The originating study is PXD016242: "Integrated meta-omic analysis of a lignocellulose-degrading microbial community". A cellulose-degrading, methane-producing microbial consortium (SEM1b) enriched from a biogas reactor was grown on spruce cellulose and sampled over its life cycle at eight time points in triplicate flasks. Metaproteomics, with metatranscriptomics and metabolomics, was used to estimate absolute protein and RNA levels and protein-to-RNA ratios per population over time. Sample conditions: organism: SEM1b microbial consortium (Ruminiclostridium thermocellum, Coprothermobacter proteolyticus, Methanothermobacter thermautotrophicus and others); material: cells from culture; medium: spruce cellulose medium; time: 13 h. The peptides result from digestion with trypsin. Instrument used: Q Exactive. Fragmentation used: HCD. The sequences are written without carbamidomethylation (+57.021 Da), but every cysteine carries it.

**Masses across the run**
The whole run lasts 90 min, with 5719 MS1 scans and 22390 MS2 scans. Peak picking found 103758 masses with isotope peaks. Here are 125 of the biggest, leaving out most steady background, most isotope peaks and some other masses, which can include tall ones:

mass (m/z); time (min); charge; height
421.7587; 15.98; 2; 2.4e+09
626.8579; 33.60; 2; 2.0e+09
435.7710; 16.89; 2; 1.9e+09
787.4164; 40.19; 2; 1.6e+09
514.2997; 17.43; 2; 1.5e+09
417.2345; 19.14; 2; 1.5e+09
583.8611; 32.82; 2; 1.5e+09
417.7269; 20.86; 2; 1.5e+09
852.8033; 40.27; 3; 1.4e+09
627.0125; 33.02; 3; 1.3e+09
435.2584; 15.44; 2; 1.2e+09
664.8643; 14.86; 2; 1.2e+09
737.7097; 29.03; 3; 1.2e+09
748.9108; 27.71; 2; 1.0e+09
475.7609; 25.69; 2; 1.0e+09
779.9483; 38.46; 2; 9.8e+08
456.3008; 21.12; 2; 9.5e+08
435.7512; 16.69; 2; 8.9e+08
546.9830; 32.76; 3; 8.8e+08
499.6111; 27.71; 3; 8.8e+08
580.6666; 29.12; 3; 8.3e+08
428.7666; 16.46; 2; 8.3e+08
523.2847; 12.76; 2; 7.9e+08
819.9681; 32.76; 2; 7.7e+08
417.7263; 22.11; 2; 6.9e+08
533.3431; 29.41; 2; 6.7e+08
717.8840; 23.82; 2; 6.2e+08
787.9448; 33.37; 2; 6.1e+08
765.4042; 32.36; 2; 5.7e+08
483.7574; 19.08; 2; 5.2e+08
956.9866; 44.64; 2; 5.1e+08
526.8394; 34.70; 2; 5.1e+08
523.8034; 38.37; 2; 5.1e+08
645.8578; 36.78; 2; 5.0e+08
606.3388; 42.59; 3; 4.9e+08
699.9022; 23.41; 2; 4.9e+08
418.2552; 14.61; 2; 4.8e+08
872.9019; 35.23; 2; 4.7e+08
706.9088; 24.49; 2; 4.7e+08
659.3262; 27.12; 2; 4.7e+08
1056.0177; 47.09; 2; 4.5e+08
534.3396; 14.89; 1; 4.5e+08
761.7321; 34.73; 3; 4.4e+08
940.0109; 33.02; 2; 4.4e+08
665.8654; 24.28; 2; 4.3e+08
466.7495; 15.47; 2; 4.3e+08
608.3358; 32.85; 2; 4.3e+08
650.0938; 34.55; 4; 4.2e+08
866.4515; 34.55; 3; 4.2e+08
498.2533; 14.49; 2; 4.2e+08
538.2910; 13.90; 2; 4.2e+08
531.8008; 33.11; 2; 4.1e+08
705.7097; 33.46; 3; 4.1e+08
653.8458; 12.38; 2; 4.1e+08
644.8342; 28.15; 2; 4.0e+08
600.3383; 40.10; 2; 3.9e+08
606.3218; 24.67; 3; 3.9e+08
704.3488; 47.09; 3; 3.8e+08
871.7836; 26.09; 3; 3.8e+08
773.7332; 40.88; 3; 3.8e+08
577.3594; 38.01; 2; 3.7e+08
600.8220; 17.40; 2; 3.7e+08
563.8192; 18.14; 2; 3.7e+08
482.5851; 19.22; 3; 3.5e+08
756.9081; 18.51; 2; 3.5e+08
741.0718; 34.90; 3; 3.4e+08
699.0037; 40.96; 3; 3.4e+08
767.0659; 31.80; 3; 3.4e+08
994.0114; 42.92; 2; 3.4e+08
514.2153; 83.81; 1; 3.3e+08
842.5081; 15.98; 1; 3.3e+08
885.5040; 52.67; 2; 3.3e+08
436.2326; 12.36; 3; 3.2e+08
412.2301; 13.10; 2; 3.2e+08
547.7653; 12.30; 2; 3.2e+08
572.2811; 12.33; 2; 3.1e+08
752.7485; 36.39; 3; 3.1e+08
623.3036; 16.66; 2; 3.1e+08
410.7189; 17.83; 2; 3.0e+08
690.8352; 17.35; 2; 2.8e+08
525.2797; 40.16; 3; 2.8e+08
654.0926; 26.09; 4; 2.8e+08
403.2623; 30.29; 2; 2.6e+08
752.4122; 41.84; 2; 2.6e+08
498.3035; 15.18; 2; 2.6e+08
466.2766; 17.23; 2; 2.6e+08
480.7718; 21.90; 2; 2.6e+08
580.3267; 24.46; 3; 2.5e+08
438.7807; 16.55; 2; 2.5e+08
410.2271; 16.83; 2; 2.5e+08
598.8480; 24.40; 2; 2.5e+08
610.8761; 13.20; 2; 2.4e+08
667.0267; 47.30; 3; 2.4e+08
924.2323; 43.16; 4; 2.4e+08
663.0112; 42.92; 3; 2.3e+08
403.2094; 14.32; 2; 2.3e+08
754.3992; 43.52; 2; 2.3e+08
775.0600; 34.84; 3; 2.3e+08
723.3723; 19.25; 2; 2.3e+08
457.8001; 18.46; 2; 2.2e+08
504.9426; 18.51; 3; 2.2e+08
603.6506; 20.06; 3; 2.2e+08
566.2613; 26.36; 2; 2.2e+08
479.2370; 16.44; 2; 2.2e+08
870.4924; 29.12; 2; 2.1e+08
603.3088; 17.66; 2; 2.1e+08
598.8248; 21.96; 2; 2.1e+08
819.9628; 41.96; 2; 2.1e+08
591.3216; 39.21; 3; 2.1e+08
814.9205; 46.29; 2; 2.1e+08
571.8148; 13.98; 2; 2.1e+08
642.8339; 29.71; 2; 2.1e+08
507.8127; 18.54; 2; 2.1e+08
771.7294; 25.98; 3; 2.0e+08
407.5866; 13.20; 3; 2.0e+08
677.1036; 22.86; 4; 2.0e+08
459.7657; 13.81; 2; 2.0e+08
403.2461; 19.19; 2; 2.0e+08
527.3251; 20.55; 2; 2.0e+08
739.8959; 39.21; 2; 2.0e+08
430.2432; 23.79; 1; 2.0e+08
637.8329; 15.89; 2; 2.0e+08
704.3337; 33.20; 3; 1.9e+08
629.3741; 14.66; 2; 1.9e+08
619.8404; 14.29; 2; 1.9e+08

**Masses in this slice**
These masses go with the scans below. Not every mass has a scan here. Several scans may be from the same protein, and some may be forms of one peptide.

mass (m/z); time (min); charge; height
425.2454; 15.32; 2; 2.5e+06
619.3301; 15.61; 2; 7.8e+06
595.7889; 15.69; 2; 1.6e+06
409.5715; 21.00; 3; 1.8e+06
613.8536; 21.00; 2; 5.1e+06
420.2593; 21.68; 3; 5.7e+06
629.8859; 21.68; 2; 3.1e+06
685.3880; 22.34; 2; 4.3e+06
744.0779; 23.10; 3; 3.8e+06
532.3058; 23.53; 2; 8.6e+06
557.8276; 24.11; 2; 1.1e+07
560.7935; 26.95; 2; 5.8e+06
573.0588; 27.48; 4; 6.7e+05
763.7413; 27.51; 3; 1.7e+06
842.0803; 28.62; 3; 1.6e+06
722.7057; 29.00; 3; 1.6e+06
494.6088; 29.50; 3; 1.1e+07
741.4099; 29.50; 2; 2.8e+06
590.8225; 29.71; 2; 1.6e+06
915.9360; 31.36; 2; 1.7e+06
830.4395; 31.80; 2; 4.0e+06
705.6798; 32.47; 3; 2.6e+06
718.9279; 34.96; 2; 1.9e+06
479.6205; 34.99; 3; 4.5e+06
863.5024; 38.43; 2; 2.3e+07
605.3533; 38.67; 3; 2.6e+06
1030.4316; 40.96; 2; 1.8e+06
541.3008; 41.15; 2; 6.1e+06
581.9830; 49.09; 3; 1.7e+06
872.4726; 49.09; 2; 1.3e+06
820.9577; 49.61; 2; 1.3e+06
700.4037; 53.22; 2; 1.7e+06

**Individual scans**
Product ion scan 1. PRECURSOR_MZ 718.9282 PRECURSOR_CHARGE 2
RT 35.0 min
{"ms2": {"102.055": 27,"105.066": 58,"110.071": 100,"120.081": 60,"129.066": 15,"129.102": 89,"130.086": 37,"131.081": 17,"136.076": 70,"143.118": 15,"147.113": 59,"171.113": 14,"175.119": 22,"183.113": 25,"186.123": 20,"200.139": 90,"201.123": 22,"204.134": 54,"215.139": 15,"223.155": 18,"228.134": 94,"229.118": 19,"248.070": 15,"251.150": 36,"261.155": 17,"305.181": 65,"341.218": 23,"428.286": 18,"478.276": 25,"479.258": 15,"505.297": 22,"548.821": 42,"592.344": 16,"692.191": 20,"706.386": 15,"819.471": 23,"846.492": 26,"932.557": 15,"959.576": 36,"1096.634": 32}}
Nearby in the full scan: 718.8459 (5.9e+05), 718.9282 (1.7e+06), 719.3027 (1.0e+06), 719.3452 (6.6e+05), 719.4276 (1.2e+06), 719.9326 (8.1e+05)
Peptide: NLLHLDLITVTGK
Reliability: very strong
Not ruled out: nothing close
From: Dihydroxy-acid dehydratase (ilvD, A3DIY3, Acetivibrio thermocellus)
Fragment ions: y(1) = 147.11 | y(2) = 204.13 | y(3) = 305.18 | y(5) = 505.30 | y(8) = 846.49 | y(9) = 959.58 | y(10) = 1096.63 | y(10) 2+ = 548.82 | b(2) = 228.13 | b(3) = 341.22 | b(4) = 478.28 | b(6) = 706.39 | b(7) = 819.47 | b(8) = 932.56 | y(1)-H2O = 129.10 | y(1)-NH3 = 130.09 | y(2)-H2O = 186.12 | a(2) = 200.14 | int TV-H2O = 183.11 | int TV = 201.12 | int IT = 215.14 | int LH-CO = 223.16 | int LD = 229.12 | int LH = 251.15 | int LHLD = 479.26 | immonium H = 110.07

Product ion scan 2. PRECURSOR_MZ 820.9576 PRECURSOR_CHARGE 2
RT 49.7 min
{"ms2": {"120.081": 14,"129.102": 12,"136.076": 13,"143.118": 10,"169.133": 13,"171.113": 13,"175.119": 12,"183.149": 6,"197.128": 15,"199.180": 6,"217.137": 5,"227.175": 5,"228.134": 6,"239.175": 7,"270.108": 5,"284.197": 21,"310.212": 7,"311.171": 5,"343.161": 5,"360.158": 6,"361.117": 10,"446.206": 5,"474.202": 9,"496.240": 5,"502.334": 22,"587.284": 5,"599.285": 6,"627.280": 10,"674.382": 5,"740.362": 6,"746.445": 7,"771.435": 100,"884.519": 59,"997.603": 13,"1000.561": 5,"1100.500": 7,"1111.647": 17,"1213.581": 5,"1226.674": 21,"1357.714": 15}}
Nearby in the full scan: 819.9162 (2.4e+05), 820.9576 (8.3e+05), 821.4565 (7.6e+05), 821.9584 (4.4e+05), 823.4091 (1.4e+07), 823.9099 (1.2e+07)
Peptide: GIIMDNILPGDITLR
Reliability: very strong
Not ruled out: nothing close
From: Transcriptional regulator, CdaR (Cthe_1861, A3DGK3, Acetivibrio thermocellus)
Fragment ions: y(1) = 175.12 | y(4) = 502.33 | y(6) = 674.38 | y(7) = 771.44 | y(8) = 884.52 | y(9) = 997.60 | y(10) = 1111.65 | y(11) = 1226.67 | y(12) = 1357.71 | b(2) = 171.11 | b(3) = 284.20 | b(6)-NH3 = 627.28 | b(7)-NH3 = 740.36 | a(2) = 143.12 | int II-CO = 199.18 | int II = 227.18 | int NI = 228.13 | int PGD = 270.11 | int DNI = 343.16 | int IMD = 360.16 | int MDN = 361.12 | int IMDN = 474.20

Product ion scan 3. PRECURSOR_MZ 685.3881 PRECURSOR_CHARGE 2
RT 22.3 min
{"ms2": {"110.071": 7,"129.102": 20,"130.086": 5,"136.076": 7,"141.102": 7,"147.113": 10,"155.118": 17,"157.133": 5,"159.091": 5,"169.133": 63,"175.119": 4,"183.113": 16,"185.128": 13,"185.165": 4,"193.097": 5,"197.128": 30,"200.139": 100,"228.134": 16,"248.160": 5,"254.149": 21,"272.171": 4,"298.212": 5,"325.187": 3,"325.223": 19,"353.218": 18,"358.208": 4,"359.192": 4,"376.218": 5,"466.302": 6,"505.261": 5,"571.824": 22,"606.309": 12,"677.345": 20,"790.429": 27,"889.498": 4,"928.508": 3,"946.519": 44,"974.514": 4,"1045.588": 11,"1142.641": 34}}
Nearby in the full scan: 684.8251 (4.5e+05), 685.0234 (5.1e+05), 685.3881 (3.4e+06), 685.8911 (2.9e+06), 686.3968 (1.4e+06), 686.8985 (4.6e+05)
Peptide: NIPVGVLATEQTK
Reliability: very strong
Not ruled out: nothing close
From: Threonylcarbamoyl-AMP synthase (Cthe_2595, A3DIL6, Acetivibrio thermocellus)
Fragment ions: y(1) = 147.11 | y(2) = 248.16 | y(3) = 376.22 | y(4) = 505.26 | y(5) = 606.31 | y(6) = 677.35 | y(7) = 790.43 | y(8) = 889.50 | y(9) = 946.52 | y(10) = 1045.59 | y(11) = 1142.64 | y(11) 2+ = 571.82 | b(2) = 228.13 | b(3) = 325.19 | y(1)-H2O = 129.10 | y(1)-NH3 = 130.09 | y(3)-H2O = 358.21 | y(3)-NH3 = 359.19 | y(9)-H2O = 928.51 | a(2) = 200.14 | int LA-CO = 157.13 | int PV-CO = 169.13 | int LA = 185.13 | int PV = 197.13 | int PVG = 254.15 | int PVGV = 353.22 | int PVGVL = 466.30

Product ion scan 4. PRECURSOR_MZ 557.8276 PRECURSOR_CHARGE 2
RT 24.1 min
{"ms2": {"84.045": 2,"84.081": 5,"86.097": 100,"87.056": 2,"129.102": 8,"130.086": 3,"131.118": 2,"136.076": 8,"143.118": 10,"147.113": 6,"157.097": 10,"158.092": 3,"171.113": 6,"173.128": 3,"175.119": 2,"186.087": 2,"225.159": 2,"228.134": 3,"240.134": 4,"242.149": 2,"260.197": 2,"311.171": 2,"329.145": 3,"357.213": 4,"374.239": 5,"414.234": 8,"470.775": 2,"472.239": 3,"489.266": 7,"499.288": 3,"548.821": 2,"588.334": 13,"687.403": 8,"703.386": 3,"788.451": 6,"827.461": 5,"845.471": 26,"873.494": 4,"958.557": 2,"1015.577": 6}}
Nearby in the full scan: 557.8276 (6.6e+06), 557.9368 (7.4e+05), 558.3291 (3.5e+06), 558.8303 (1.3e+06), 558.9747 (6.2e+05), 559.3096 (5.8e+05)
Peptide: VGIGTVVDNIK
Reliability: very strong
Not ruled out: nothing close
From: Transcriptional regulator, CdaR (Cthe_1861, A3DGK3, Acetivibrio thermocellus)
Fragment ions: y(1) = 147.11 | y(2) = 260.20 | y(3) = 374.24 | y(4) = 489.27 | y(5) = 588.33 | y(6) = 687.40 | y(7) = 788.45 | y(8) = 845.47 | y(9) = 958.56 | y(10) = 1015.58 | b(2) = 157.10 | y(1)-NH3 = 130.09 | y(3)-NH3 = 357.21 | y(4)-NH3 = 472.24 | y(8)-H2O = 827.46 | y(8)-H2O 2+ = 414.23 | y(9)-H2O 2+ = 470.78 | y(10)-H2O 2+ = 499.29 | a(2) = 129.10 | prec-H2O 2+ = 548.82 | int GI-CO = 143.12 | int GI = 171.11 | int NI = 228.13 | int VDN = 329.15 | immonium K-NH3 = 84.08 | immonium L/I = 86.10 | immonium N = 87.06

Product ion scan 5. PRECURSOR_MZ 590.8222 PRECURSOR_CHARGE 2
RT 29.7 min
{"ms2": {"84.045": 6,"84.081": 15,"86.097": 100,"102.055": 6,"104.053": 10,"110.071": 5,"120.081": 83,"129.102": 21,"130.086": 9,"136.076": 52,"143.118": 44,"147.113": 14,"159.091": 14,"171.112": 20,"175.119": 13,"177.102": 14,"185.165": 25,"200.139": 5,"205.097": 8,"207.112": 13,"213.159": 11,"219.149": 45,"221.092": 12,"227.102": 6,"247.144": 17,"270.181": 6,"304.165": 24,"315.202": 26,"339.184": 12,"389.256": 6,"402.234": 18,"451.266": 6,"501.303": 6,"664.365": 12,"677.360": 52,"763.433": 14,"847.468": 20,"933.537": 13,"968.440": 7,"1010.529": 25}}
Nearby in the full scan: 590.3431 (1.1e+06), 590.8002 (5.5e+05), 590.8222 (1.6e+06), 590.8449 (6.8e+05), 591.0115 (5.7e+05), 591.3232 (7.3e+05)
Peptide: AVYGLPEIYR
Reliability: very strong
Not ruled out: nothing close
From: N-acetyl-gamma-glutamyl-phosphate reductase (argC, L7VSC2, Thermoclostridium stercorarium)
Fragment ions: y(1) = 175.12 | y(3) = 451.27 | y(5) = 677.36 | y(5) 2+ = 339.18 | y(7) = 847.47 | y(8) = 1010.53 | b(2) = 171.11 | a(2) = 143.12 | int YG = 221.09 | int PE = 227.10 | immonium E-H2O = 84.05 | immonium L/I = 86.10 | immonium E = 102.06 | immonium Y = 136.08

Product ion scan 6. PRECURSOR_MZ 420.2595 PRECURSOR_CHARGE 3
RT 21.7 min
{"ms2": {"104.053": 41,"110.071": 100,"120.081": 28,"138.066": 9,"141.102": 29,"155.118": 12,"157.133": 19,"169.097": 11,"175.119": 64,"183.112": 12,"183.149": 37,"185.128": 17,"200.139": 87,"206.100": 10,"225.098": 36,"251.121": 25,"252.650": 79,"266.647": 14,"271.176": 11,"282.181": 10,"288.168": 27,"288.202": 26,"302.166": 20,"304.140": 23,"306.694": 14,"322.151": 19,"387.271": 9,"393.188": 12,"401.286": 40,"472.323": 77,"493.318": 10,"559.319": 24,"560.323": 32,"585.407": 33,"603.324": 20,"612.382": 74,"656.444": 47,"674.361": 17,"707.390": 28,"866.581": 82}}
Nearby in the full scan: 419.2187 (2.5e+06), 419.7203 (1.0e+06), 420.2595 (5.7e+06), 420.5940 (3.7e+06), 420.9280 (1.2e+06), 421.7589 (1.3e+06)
Peptide: APSHPIALALIR
Reliability: very strong
Not ruled out: nothing close
From: Threonylcarbamoyl-AMP synthase (Cthe_2595, A3DIL6, Acetivibrio thermocellus)
Fragment ions: y(1) = 175.12 | y(2) = 288.20 | y(3) = 401.29 | y(4) = 472.32 | y(5) = 585.41 | y(6) = 656.44 | y(8) = 866.58 | b(2) = 169.10 | b(4) = 393.19 | b(6) = 603.32 | b(6) 2+ = 302.17 | b(7) = 674.36 | y(2)-NH3 = 271.18 | a(2) = 141.10 | int IA-CO = 157.13 | int IA = 185.13 | int SH = 225.10 | int PIA = 282.18 | int PSH-H2O = 304.14 | int PSH = 322.15 | immonium H = 110.07

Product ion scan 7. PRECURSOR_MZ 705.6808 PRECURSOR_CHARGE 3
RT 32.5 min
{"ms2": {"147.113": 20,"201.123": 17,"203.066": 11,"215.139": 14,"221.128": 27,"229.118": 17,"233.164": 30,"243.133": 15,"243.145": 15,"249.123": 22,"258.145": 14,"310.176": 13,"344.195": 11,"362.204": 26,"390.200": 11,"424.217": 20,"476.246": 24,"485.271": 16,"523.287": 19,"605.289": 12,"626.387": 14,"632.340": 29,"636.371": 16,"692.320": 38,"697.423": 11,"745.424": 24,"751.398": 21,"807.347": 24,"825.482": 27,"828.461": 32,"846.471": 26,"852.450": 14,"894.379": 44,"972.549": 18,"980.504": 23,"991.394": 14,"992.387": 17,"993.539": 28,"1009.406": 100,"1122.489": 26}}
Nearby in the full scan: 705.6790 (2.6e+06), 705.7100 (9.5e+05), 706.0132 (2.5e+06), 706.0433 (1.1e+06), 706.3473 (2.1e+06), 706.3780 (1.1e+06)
Peptide: NKLEFITFIDSDSENSQK
Reliability: very strong
Not ruled out: nothing close
From: Transcriptional regulator, CdaR (Cthe_1861, A3DGK3, Acetivibrio thermocellus)
Fragment ions: y(1) = 147.11 | y(3) = 362.20 | y(4) = 476.25 | y(5) = 605.29 | y(6) = 692.32 | y(7) = 807.35 | y(8) = 894.38 | y(9) = 1009.41 | y(10) = 1122.49 | b(2) = 243.15 | b(4) = 485.27 | b(5) = 632.34 | b(6) = 745.42 | b(7) = 846.47 | b(8) = 993.54 | y(2)-NH3 = 258.15 | y(3)-H2O = 344.20 | y(9)-H2O = 991.39 | y(9)-NH3 = 992.39 | b(7)-H2O = 828.46 | int ID-CO = 201.12 | int DS = 203.07 | int IT = 215.14 | int TF-CO = 221.13 | int ID = 229.12 | int LE = 243.13 | int TF = 249.12 | int LEF = 390.20

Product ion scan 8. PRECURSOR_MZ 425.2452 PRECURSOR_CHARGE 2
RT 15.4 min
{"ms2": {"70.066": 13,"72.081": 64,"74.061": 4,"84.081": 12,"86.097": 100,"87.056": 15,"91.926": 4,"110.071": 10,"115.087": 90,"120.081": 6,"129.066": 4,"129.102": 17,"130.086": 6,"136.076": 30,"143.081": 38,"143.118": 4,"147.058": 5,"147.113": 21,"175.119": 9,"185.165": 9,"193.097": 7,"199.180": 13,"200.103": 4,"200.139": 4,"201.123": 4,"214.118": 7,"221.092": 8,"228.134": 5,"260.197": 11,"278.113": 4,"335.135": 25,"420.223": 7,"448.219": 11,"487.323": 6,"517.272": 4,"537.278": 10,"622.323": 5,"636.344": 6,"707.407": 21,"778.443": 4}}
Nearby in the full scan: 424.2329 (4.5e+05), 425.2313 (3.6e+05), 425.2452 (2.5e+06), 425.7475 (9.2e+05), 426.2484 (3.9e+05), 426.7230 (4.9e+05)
Peptide: AAGYNIIK
Reliability: very strong
Not ruled out: nothing close
From: Threonylcarbamoyl-AMP synthase (Cthe_2595, A3DIL6, Acetivibrio thermocellus)
Fragment ions: y(1) = 147.11 | y(2) = 260.20 | y(4) = 487.32 | y(6) = 707.41 | y(7) = 778.44 | b(2) = 143.08 | b(3) = 200.10 | y(1)-H2O = 129.10 | y(1)-NH3 = 130.09 | a(2) = 115.09 | int AG = 129.07 | int GY-CO = 193.10 | int NI-CO = 200.14 | int GY = 221.09 | int NI = 228.13 | int YN = 278.11 | int GYN = 335.14 | int GYNI = 448.22 | immonium K-NH3 = 84.08 | immonium L/I = 86.10 | immonium N = 87.06 | immonium Y = 136.08

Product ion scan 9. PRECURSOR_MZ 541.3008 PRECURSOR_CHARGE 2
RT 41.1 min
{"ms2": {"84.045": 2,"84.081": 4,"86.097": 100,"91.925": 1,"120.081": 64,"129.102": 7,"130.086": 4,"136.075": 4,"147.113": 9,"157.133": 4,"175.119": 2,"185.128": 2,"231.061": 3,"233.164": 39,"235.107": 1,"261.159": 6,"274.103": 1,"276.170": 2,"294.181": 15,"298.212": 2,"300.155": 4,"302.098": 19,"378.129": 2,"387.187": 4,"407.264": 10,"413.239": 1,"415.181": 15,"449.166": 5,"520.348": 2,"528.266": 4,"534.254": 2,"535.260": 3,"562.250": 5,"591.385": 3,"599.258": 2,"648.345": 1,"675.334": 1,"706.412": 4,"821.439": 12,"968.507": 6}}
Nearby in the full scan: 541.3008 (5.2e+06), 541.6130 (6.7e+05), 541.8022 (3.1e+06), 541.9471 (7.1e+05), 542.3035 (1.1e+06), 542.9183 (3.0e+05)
Peptide: LFDDAIIFK
Reliability: very strong
Not ruled out: nothing close
From: Transcriptional regulator, CdaR (Cthe_1861, A3DGK3, Acetivibrio thermocellus)
Fragment ions: y(1) = 147.11 | y(2) = 294.18 | y(3) = 407.26 | y(4) = 520.35 | y(5) = 591.39 | y(6) = 706.41 | y(7) = 821.44 | y(8) = 968.51 | b(2) = 261.16 | b(5) = 562.25 | b(6) = 675.33 | y(1)-H2O = 129.10 | y(1)-NH3 = 130.09 | y(2)-H2O = 276.17 | a(2) = 233.16 | a(5) = 534.25 | int AI-CO = 157.13 | int AI = 185.13 | int DD = 231.06 | int AII = 298.21 | int DAI = 300.16 | int DDA = 302.10 | int FDD = 378.13 | int DAII = 413.24 | int DDAI = 415.18 | int FDDA = 449.17 | immonium K-NH3 = 84.08 | immonium L/I = 86.10 | immonium F = 120.08

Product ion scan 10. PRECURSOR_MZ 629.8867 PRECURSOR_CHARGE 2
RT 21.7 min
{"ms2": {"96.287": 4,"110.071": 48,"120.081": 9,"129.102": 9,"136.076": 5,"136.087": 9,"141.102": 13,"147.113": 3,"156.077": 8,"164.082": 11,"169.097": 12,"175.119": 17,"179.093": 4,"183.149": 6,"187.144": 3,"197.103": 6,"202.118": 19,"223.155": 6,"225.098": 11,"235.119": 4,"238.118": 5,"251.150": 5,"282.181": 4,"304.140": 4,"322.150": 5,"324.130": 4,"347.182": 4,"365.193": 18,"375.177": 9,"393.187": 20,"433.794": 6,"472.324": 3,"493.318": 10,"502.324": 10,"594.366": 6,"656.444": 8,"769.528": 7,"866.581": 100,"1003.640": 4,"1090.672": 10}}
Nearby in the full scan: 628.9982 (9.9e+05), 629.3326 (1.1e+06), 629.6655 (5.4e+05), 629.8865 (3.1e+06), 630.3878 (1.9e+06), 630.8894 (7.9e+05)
Same neutral mass as scan 6, at another charge and at about the same time. Shared peaks include that scan's b(2), b(4), y(1), y(4), y(6) and y(8).
Peptide: APSHPIALALIR
Reliability: very strong
Not ruled out: nothing close
From: Threonylcarbamoyl-AMP synthase (Cthe_2595, A3DIL6, Acetivibrio thermocellus)
Fragment ions: y(1) = 175.12 | y(4) = 472.32 | y(6) = 656.44 | y(7) = 769.53 | y(8) = 866.58 | y(8) 2+ = 433.79 | y(9) = 1003.64 | y(9) 2+ = 502.32 | y(10) = 1090.67 | y(11) 2+ = 594.37 | b(2) = 169.10 | b(4) = 393.19 | b(3)-H2O = 238.12 | b(4)-H2O = 375.18 | a(2) = 141.10 | a(4) = 365.19 | int SH-CO = 197.10 | int SH = 225.10 | int HP = 235.12 | int PIA = 282.18 | int PSH-H2O = 304.14 | int PSH = 322.15 | immonium H = 110.07

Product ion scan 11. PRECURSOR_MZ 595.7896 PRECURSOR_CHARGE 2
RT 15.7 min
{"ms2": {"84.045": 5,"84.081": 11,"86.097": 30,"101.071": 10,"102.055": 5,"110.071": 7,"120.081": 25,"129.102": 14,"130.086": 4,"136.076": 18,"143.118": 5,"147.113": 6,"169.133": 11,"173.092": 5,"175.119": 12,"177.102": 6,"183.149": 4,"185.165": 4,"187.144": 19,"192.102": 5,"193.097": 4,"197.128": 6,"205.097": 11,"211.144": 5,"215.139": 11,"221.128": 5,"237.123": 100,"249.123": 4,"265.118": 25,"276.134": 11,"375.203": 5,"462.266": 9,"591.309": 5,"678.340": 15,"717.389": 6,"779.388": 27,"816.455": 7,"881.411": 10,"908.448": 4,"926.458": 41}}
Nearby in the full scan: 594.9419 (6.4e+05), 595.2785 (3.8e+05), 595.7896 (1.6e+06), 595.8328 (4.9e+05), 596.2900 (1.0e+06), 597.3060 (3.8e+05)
Peptide: TYFTSESVTR
Reliability: very strong
Not ruled out: nothing close
From: S-adenosylmethionine synthase (metK1, L7VR89, Thermoclostridium stercorarium)
Fragment ions: y(1) = 175.12 | y(4) = 462.27 | y(5) = 591.31 | y(6) = 678.34 | y(7) = 779.39 | y(8) = 926.46 | b(2) = 265.12 | y(8)-H2O = 908.45 | a(2) = 237.12 | int FT-CO = 221.13 | int FT = 249.12 | immonium E-H2O = 84.05 | immonium E = 102.06 | immonium F = 120.08 | immonium Y = 136.08

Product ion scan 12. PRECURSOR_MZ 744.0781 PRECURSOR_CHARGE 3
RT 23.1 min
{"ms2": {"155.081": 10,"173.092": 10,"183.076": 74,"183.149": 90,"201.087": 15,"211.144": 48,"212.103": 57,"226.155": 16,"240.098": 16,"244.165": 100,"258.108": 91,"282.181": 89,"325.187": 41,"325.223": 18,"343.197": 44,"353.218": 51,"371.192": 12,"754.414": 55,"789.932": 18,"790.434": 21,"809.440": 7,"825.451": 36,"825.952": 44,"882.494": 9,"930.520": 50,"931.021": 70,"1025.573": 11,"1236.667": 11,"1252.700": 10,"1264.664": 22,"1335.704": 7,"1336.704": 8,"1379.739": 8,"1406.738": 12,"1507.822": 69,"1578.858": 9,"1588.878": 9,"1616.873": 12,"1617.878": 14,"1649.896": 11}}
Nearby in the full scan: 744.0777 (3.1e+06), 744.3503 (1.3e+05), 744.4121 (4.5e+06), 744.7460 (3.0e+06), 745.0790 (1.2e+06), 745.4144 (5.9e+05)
Peptide: EAGIPIAAPSANLSGRPSPTVPK
Reliability: strong
Not ruled out: nothing close
From: Threonylcarbamoyl-AMP synthase (Cthe_2595, A3DIL6, Acetivibrio thermocellus)
Fragment ions: y(2) = 244.17 | y(10) = 1025.57 | y(12) = 1252.70 | y(15) = 1507.82 | y(15) 2+ = 754.41 | y(16) = 1578.86 | y(16) 2+ = 789.93 | y(17) = 1649.90 | y(17) 2+ = 825.45 | y(19) 2+ = 930.52 | b(2) = 201.09 | b(3) = 258.11 | b(4) = 371.19 | y(2)-H2O = 226.16 | y(3)-H2O = 325.22 | b(2)-H2O = 183.08 | b(3)-H2O = 240.10 | a(2) = 173.09 | a(4) = 343.20 | int IP-CO = 183.15 | int IP = 211.14 | int PIA = 282.18 | int PIAA = 353.22 | y(16) 2+ isotope = 790.43 | y(17) 2+ isotope = 825.95 | y(19) 2+ isotope = 931.02

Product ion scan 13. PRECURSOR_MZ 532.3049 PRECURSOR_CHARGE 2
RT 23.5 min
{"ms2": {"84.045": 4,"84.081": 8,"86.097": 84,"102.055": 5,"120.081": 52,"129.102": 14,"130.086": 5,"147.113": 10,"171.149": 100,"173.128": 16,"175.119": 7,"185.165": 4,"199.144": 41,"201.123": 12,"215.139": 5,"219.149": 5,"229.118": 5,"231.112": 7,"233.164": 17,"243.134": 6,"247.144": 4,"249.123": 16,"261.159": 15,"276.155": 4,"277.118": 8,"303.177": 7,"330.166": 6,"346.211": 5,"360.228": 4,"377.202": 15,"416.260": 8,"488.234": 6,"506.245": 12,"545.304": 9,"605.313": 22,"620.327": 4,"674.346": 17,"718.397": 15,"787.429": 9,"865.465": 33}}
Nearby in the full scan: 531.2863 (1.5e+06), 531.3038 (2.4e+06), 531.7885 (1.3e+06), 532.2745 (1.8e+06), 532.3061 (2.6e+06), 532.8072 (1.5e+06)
Peptide: VVFLVETEK
Reliability: very strong
Not ruled out: nothing close
From: Transcriptional regulator, CdaR (Cthe_1861, A3DGK3, Acetivibrio thermocellus)
Fragment ions: y(1) = 147.11 | y(2) = 276.16 | y(3) = 377.20 | y(4) = 506.25 | y(5) = 605.31 | y(6) = 718.40 | y(7) = 865.47 | b(2) = 199.14 | b(3) = 346.21 | y(1)-H2O = 129.10 | y(1)-NH3 = 130.09 | y(4)-H2O = 488.23 | a(2) = 171.15 | int VE-CO = 201.12 | int VF-CO = 219.15 | int VE = 229.12 | int FL-CO = 233.16 | int VF = 247.14 | int FL = 261.16 | int VET = 330.17 | int VFL = 360.23 | immonium E-H2O = 84.05 | immonium K-NH3 = 84.08 | immonium L/I = 86.10 | immonium E = 102.06 | immonium F = 120.08

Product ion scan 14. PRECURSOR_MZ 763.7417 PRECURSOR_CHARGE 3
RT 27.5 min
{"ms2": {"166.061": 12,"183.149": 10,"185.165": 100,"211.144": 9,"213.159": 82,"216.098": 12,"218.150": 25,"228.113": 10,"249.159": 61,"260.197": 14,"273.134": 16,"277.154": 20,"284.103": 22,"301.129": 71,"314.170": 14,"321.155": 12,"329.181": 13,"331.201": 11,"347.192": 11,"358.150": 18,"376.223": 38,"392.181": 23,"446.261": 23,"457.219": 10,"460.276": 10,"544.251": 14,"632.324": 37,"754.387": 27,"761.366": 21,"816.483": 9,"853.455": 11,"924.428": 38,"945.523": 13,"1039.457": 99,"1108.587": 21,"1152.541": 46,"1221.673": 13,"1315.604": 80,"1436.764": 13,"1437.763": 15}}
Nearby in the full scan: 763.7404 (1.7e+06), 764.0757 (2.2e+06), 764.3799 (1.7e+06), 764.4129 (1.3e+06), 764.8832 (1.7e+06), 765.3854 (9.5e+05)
Peptide: YHGVSPIVSQLYEDKLIEAK
Reliability: very strong
Not ruled out: nothing close
From: Tryptophan synthase beta chain (trpB, A3DER4, Acetivibrio thermocellus)
Fragment ions: y(2) = 218.15 | y(3) = 347.19 | y(4) = 460.28 | y(7) = 816.48 | y(8) = 945.52 | y(9) = 1108.59 | y(10) = 1221.67 | y(12) = 1436.76 | b(2) = 301.13 | b(3) = 358.15 | b(4) = 457.22 | b(5) = 544.25 | b(6) 2+ = 321.16 | b(7) = 754.39 | b(8) = 853.46 | y(3)-H2O = 329.18 | a(2) = 273.13 | int IEA = 314.17 | y(12) isotope = 1437.76

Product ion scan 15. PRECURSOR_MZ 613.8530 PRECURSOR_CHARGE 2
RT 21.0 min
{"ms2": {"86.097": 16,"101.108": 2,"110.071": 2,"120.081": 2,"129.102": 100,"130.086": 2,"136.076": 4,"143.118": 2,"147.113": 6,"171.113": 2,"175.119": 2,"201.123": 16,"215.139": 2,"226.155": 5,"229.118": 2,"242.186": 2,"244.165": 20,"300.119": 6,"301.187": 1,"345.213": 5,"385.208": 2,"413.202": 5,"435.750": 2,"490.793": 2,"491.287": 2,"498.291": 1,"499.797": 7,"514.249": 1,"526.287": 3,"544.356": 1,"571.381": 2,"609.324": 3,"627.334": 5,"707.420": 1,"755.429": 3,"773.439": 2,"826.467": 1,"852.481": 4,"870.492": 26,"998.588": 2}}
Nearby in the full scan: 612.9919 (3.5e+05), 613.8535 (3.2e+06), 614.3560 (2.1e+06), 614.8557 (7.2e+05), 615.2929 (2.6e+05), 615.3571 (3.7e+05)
Peptide: DIKPSDILTPK
Reliability: very strong
Not ruled out: nothing close
From: Dihydroxy-acid dehydratase (ilvD, A3DIY3, Acetivibrio thermocellus)
Fragment ions: y(1) = 147.11 | y(2) = 244.17 | y(3) = 345.21 | y(5) = 571.38 | y(7) = 773.44 | y(8) = 870.49 | y(8) 2+ = 435.75 | y(9) = 998.59 | y(9) 2+ = 499.80 | b(2) = 229.12 | b(7) 2+ = 385.21 | y(1)-H2O = 129.10 | y(1)-NH3 = 130.09 | y(2)-H2O = 226.16 | y(7)-H2O = 755.43 | y(8)-H2O = 852.48 | y(9)-H2O 2+ = 490.79 | y(9)-NH3 2+ = 491.29 | a(2) = 201.12 | int LT = 215.14 | int IK = 242.19 | int PSD = 300.12 | int PSDI = 413.20 | int PSDIL = 526.29 | int PSDILT = 627.33 | immonium L/I = 86.10 | immonium K = 101.11

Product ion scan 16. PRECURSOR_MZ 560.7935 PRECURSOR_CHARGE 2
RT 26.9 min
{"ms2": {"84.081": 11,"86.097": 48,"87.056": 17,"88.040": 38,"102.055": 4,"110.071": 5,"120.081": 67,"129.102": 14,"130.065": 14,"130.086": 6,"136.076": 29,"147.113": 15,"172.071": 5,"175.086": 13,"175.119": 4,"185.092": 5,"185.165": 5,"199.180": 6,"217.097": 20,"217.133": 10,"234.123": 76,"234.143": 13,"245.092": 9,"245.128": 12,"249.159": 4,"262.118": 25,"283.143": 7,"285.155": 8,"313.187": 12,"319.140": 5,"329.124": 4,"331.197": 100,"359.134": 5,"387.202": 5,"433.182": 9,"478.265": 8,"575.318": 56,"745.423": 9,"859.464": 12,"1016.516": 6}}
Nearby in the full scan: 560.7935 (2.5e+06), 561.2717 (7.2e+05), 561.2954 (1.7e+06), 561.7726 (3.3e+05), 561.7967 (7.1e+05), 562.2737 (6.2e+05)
Peptide: NFNGIPFPSK
Reliability: very strong
Not ruled out: nothing close
From: Protein-arginine kinase (mcsB, A3DGD2, Acetivibrio thermocellus)
Fragment ions: y(1) = 147.11 | y(2) = 234.14 | y(3) = 331.20 | y(4) = 478.27 | y(5) = 575.32 | y(7) = 745.42 | y(8) = 859.46 | b(2) = 262.12 | b(4) = 433.18 | y(1)-H2O = 129.10 | y(1)-NH3 = 130.09 | y(3)-H2O = 313.19 | b(2)-NH3 = 245.09 | b(3)-NH3 = 359.13 | a(1) = 87.06 | a(2) = 234.12 | int NG = 172.07 | int PS = 185.09 | int PF-CO = 217.13 | int PF = 245.13 | int NGI = 285.16 | int FNG = 319.14 | immonium K-NH3 = 84.08 | immonium L/I = 86.10 | immonium F = 120.08

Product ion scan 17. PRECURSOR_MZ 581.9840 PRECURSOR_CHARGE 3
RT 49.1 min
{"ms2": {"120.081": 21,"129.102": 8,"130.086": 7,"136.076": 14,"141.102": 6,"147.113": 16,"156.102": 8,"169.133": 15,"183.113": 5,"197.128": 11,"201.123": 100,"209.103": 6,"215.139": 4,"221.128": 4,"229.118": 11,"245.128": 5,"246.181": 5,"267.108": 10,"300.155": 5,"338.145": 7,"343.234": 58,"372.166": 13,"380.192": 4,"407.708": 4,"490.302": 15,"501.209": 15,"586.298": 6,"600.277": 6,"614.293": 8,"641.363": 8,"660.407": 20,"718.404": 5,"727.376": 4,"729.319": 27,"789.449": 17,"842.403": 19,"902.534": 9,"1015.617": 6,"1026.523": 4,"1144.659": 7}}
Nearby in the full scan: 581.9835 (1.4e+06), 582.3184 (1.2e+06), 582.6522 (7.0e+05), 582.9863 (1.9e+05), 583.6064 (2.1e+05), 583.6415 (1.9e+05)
Peptide: DIYAHEIIEGLFPVK
Reliability: very strong
Not ruled out: nothing close
From: Transcriptional regulator, CdaR (Cthe_1861, A3DGK3, Acetivibrio thermocellus)
Fragment ions: y(1) = 147.11 | y(2) = 246.18 | y(3) = 343.23 | y(4) = 490.30 | y(6) = 660.41 | y(7) = 789.45 | y(8) = 902.53 | y(9) = 1015.62 | y(10) = 1144.66 | y(11) 2+ = 641.36 | b(2) = 229.12 | b(5) = 600.28 | b(6) = 729.32 | b(7) = 842.40 | y(1)-H2O = 129.10 | y(1)-NH3 = 130.09 | a(2) = 201.12 | int PV-CO = 169.13 | int PV = 197.13 | int AH = 209.10 | int FP = 245.13 | int HE = 267.11 | int IEG = 300.16 | int AHE = 338.15 | int YAH = 372.17 | int HEI = 380.19 | int YAHE = 501.21 | immonium F = 120.08 | immonium Y = 136.08

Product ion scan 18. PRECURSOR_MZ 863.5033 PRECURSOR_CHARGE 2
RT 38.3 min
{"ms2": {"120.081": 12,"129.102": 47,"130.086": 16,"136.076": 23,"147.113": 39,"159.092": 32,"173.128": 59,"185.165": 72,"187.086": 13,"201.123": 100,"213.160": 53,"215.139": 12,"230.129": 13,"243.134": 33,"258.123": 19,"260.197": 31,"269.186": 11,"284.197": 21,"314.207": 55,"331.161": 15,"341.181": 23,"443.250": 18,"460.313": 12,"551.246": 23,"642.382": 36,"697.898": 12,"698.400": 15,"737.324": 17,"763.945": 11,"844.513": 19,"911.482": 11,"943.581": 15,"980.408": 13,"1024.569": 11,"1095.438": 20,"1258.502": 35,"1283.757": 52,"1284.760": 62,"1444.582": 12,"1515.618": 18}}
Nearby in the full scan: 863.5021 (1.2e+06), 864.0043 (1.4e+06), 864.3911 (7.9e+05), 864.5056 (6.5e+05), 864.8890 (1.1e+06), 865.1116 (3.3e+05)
Peptide: unidentified

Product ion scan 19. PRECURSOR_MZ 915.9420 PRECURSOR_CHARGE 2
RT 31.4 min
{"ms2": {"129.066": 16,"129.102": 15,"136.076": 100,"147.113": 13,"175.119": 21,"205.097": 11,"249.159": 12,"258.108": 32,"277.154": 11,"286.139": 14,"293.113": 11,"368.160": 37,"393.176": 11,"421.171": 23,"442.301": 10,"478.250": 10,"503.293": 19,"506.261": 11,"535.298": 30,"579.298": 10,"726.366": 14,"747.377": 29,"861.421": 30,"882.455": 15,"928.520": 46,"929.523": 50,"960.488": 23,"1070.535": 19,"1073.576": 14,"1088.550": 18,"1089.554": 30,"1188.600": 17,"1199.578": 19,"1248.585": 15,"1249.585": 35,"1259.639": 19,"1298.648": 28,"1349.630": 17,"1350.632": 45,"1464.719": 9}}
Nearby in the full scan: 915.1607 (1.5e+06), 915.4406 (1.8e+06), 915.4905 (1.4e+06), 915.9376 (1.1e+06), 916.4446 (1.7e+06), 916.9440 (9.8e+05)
Peptide: FGYLTCCPTNLGTGIR with an M+1 precursor
Reliability: very strong
Not ruled out: nothing close
From: Protein-arginine kinase (mcsB, A3DGD2, Acetivibrio thermocellus)
Fragment ions: y(1) = 175.12 | y(5) = 503.29 | y(9) = 928.52 | y(10) = 1088.55 | y(11) = 1248.59 | y(12) = 1349.63 | b(2) = 205.10 | b(3) = 368.16 | y(10)-H2O = 1070.54 | immonium Y = 136.08 | y(9) isotope = 929.52 | y(10) isotope = 1089.55 | y(11) isotope = 1249.59 | y(12) isotope = 1350.63

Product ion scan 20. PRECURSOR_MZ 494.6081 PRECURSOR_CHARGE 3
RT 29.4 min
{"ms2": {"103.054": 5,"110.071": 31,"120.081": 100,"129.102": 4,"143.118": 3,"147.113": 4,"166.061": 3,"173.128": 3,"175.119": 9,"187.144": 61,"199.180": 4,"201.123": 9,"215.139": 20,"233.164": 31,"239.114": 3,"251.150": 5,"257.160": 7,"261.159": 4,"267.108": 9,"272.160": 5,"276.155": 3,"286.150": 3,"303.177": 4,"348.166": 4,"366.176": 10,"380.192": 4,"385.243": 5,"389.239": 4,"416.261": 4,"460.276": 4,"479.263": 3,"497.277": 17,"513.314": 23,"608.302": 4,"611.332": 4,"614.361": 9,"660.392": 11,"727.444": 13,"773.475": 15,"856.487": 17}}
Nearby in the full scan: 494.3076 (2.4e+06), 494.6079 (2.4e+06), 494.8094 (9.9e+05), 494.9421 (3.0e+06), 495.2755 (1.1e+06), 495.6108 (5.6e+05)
Peptide: FIDIHELTPIQR
Reliability: very strong
Not ruled out: nothing close
From: Protein-arginine kinase (mcsB, A3DGD2, Acetivibrio thermocellus)
Fragment ions: y(1) = 175.12 | y(2) = 303.18 | y(3) = 416.26 | y(4) = 513.31 | y(4) 2+ = 257.16 | y(5) = 614.36 | y(6) = 727.44 | y(7) = 856.49 | y(8) 2+ = 497.28 | y(10) 2+ = 611.33 | b(2) = 261.16 | y(2)-NH3 = 286.15 | a(2) = 233.16 | int LT-CO = 187.14 | int LT = 215.14 | int HE-CO = 239.11 | int IH = 251.15 | int HE = 267.11 | int DIH = 366.18 | int IHE = 380.19 | int IDIH = 479.26 | immonium H = 110.07 | immonium F = 120.08

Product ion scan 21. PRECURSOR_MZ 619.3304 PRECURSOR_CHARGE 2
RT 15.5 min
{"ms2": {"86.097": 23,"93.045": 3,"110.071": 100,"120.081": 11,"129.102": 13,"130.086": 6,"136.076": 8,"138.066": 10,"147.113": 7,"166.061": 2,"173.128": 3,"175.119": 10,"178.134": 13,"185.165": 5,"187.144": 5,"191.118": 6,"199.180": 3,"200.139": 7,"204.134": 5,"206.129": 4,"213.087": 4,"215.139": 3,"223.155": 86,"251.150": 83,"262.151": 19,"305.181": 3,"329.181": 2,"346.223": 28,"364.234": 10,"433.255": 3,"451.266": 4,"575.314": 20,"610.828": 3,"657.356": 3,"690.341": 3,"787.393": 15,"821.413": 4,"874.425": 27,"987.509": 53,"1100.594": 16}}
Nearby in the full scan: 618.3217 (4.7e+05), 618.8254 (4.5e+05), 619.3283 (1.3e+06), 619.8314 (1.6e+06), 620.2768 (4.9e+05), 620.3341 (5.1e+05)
Peptide: HLISPDLAESR
Reliability: very strong
Not ruled out: nothing close
From: Protein-arginine kinase (mcsB, A3DGD2, Acetivibrio thermocellus)
Fragment ions: y(1) = 175.12 | y(2) = 262.15 | y(5) = 575.31 | y(6) = 690.34 | y(7) = 787.39 | y(8) = 874.43 | y(9) = 987.51 | y(10) = 1100.59 | b(2) = 251.15 | b(3) = 364.23 | b(4) = 451.27 | b(3)-H2O = 346.22 | b(4)-H2O = 433.26 | a(2) = 223.16 | int PD = 213.09 | immonium L/I = 86.10 | immonium H = 110.07

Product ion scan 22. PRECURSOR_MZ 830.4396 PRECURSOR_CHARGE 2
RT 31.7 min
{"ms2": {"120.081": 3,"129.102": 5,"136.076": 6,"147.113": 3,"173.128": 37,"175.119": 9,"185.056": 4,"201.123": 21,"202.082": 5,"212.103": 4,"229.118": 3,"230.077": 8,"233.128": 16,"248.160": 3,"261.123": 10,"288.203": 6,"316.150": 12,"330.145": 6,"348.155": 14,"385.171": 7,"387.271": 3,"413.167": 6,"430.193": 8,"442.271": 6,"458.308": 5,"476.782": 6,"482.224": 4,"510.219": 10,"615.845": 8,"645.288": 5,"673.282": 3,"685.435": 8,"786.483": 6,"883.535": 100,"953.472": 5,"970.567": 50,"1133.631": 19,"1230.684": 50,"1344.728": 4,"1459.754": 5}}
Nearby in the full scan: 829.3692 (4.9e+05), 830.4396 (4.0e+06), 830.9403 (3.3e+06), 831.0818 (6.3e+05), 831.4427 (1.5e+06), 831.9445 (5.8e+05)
Peptide: SIDNPYSPTGGIAVLR
Reliability: very strong
Not ruled out: nothing close
From: Dihydroxy-acid dehydratase (ilvD, A3DIY3, Acetivibrio thermocellus)
Fragment ions: y(1) = 175.12 | y(2) = 288.20 | y(3) = 387.27 | y(4) = 458.31 | y(7) = 685.44 | y(8) = 786.48 | y(9) = 883.54 | y(9) 2+ = 442.27 | y(10) = 970.57 | y(11) = 1133.63 | y(12) = 1230.68 | y(12) 2+ = 615.85 | y(13) = 1344.73 | y(14) = 1459.75 | b(2) = 201.12 | b(3) = 316.15 | b(4) = 430.19 | y(10)-H2O 2+ = 476.78 | b(4)-NH3 = 413.17 | b(5)-NH3 = 510.22 | b(6)-NH3 = 673.28 | a(2) = 173.13 | int DN-CO = 202.08 | int NP = 212.10 | int ID = 229.12 | int DN = 230.08 | int PY-CO = 233.13 | int PY = 261.12 | int PYS-H2O = 330.15 | int PYS = 348.16 | immonium Y = 136.08

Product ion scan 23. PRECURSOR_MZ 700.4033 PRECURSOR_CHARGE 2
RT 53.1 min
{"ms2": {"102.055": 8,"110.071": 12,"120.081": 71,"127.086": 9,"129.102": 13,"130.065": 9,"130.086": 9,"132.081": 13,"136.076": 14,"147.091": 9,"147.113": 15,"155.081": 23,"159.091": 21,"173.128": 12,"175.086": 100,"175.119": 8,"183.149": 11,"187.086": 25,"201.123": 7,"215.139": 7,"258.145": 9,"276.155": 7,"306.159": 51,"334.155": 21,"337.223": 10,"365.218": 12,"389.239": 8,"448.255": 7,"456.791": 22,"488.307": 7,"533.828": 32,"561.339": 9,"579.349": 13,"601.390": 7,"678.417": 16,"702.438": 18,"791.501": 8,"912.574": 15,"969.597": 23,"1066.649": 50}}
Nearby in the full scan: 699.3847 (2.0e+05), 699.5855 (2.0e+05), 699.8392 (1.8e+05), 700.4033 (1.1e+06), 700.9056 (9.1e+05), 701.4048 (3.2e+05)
Peptide: FWPGPLTLVLEK
Reliability: very strong
Not ruled out: nothing close
From: Threonylcarbamoyl-AMP synthase (Cthe_2595, A3DIL6, Acetivibrio thermocellus)
Fragment ions: y(1) = 147.11 | y(2) = 276.16 | y(3) = 389.24 | y(4) = 488.31 | y(5) = 601.39 | y(6) = 702.44 | y(8) = 912.57 | y(8) 2+ = 456.79 | y(9) = 969.60 | y(10) = 1066.65 | y(10) 2+ = 533.83 | b(2) = 334.16 | y(1)-H2O = 129.10 | y(1)-NH3 = 130.09 | y(2)-H2O = 258.15 | a(2) = 306.16 | int PG-CO = 127.09 | int PG = 155.08 | int LT = 215.14 | int PGPL = 365.22 | int PGPLTL = 579.35 | immonium E = 102.06 | immonium F = 120.08 | immonium W = 159.09

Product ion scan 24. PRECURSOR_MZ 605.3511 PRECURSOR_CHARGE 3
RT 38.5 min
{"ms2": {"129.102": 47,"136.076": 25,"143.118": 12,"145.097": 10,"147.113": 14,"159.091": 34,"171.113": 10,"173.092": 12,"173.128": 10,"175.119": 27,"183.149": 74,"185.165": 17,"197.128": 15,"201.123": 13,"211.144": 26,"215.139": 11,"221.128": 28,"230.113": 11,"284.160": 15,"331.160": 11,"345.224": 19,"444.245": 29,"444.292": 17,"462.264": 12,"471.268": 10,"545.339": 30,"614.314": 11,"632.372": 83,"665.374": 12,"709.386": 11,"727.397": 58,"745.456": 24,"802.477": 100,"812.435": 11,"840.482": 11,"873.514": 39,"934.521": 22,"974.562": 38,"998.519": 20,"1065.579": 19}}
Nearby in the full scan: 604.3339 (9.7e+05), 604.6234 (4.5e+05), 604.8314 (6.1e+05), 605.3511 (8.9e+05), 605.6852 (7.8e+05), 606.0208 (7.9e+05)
Peptide: SDKIPSVITAGLSTVGLR
Reliability: very strong
Not ruled out: nothing close
From: Threonylcarbamoyl-AMP synthase (Cthe_2595, A3DIL6, Acetivibrio thermocellus)
Fragment ions: y(1) = 175.12 | y(3) = 345.22 | y(4) = 444.29 | y(5) = 545.34 | y(6) = 632.37 | y(7) = 745.46 | y(8) = 802.48 | y(9) = 873.51 | y(10) = 974.56 | b(3) = 331.16 | b(4) = 444.25 | b(7) = 727.40 | b(8) = 840.48 | b(9) 2+ = 471.27 | b(7)-H2O = 709.39 | b(9)-H2O 2+ = 462.26 | int GL-CO = 143.12 | int TA-CO = 145.10 | int GL = 171.11 | int TA = 173.09 | int LS-CO = 173.13 | int IP-CO = 183.15 | int IT-H2O = 197.13 | int LS = 201.12 | int IP = 211.14 | int IT = 215.14 | int TAG = 230.11 | int PSV = 284.16

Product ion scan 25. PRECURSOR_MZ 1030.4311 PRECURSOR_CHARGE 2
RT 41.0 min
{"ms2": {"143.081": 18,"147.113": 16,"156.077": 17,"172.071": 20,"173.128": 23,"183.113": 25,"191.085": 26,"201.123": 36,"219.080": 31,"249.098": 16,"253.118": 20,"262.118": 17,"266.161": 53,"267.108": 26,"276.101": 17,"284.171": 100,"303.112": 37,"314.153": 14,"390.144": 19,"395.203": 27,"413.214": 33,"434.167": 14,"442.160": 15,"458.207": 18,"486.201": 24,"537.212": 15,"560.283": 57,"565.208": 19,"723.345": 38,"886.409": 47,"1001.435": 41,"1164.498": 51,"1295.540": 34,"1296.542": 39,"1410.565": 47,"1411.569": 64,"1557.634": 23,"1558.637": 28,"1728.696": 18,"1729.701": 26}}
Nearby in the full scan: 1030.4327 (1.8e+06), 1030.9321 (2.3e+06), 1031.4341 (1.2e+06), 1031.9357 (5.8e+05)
Peptide: unknown

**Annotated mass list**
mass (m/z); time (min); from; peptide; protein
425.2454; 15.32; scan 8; AAGYNIIK; Threonylcarbamoyl-AMP synthase (A3DIL6)
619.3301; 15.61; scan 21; HLISPDLAESR; mcsB
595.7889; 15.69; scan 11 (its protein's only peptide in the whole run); TYFTSESVTR; metK1 (rests on one peptide)
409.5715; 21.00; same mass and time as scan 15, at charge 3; DIKPSDILTPK; ilvD
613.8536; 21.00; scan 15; DIKPSDILTPK; ilvD
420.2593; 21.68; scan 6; APSHPIALALIR; Threonylcarbamoyl-AMP synthase (A3DIL6)
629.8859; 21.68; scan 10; APSHPIALALIR; Threonylcarbamoyl-AMP synthase (A3DIL6)
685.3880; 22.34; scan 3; NIPVGVLATEQTK; Threonylcarbamoyl-AMP synthase (A3DIL6)
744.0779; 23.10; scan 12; EAGIPIAAPSANLSGRPSPTVPK; Threonylcarbamoyl-AMP synthase (A3DIL6)
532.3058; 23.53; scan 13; VVFLVETEK; Transcriptional regulator, CdaR (A3DGK3)
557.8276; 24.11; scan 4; VGIGTVVDNIK; Transcriptional regulator, CdaR (A3DGK3)
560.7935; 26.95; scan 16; NFNGIPFPSK; mcsB
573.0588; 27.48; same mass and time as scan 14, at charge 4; YHGVSPIVSQLYEDKLIEAK; trpB
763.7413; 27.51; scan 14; YHGVSPIVSQLYEDKLIEAK; trpB
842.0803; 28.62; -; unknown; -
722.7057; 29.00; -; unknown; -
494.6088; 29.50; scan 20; FIDIHELTPIQR; mcsB
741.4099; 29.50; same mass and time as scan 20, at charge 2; FIDIHELTPIQR; mcsB
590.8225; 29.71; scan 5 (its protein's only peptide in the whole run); AVYGLPEIYR; argC (rests on one peptide)
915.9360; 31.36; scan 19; FGYLTCCPTNLGTGIR with an M+1 precursor; mcsB
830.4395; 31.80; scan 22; SIDNPYSPTGGIAVLR; ilvD
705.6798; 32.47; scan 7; NKLEFITFIDSDSENSQK; Transcriptional regulator, CdaR (A3DGK3)
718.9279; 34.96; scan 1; NLLHLDLITVTGK; ilvD
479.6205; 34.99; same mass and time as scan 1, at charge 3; NLLHLDLITVTGK; ilvD
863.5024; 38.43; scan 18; unknown; -
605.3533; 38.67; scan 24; SDKIPSVITAGLSTVGLR; Threonylcarbamoyl-AMP synthase (A3DIL6)
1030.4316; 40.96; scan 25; unknown; -
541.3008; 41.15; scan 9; LFDDAIIFK; Transcriptional regulator, CdaR (A3DGK3)
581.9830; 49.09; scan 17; DIYAHEIIEGLFPVK; Transcriptional regulator, CdaR (A3DGK3)
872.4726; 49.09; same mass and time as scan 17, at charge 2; DIYAHEIIEGLFPVK; Transcriptional regulator, CdaR (A3DGK3)
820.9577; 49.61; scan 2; GIIMDNILPGDITLR; Transcriptional regulator, CdaR (A3DGK3)
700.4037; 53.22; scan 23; FWPGPLTLVLEK; Threonylcarbamoyl-AMP synthase (A3DIL6)

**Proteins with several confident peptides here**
- Scans 1, 15 and 22: 3 peptides of Dihydroxy-acid dehydratase (ilvD, A3DIY3, Acetivibrio thermocellus). These scans cover residues 242-252, 331-343 and 362-377 of its 554 residues.
- Scans 2, 4, 7, 9, 13 and 17: 6 peptides of Transcriptional regulator, CdaR (Cthe_1861, A3DGK3, Acetivibrio thermocellus). These scans cover residues 71-88, 116-130, 143-151, 154-168, 217-227 and 337-345 of its 361 residues.
- Scans 3, 6, 8, 10, 12, 23 and 24: 6 peptides of Threonylcarbamoyl-AMP synthase (Cthe_2595, A3DIL6, Acetivibrio thermocellus). These scans cover residues 94-158, 270-282 and 342-349 of its 351 residues.
- Scans 16, 19, 20 and 21: 4 peptides of Protein-arginine kinase (mcsB, A3DGD2, Acetivibrio thermocellus). These scans cover residues 25-34, 63-74, 81-91 and 151-166 of its 340 residues.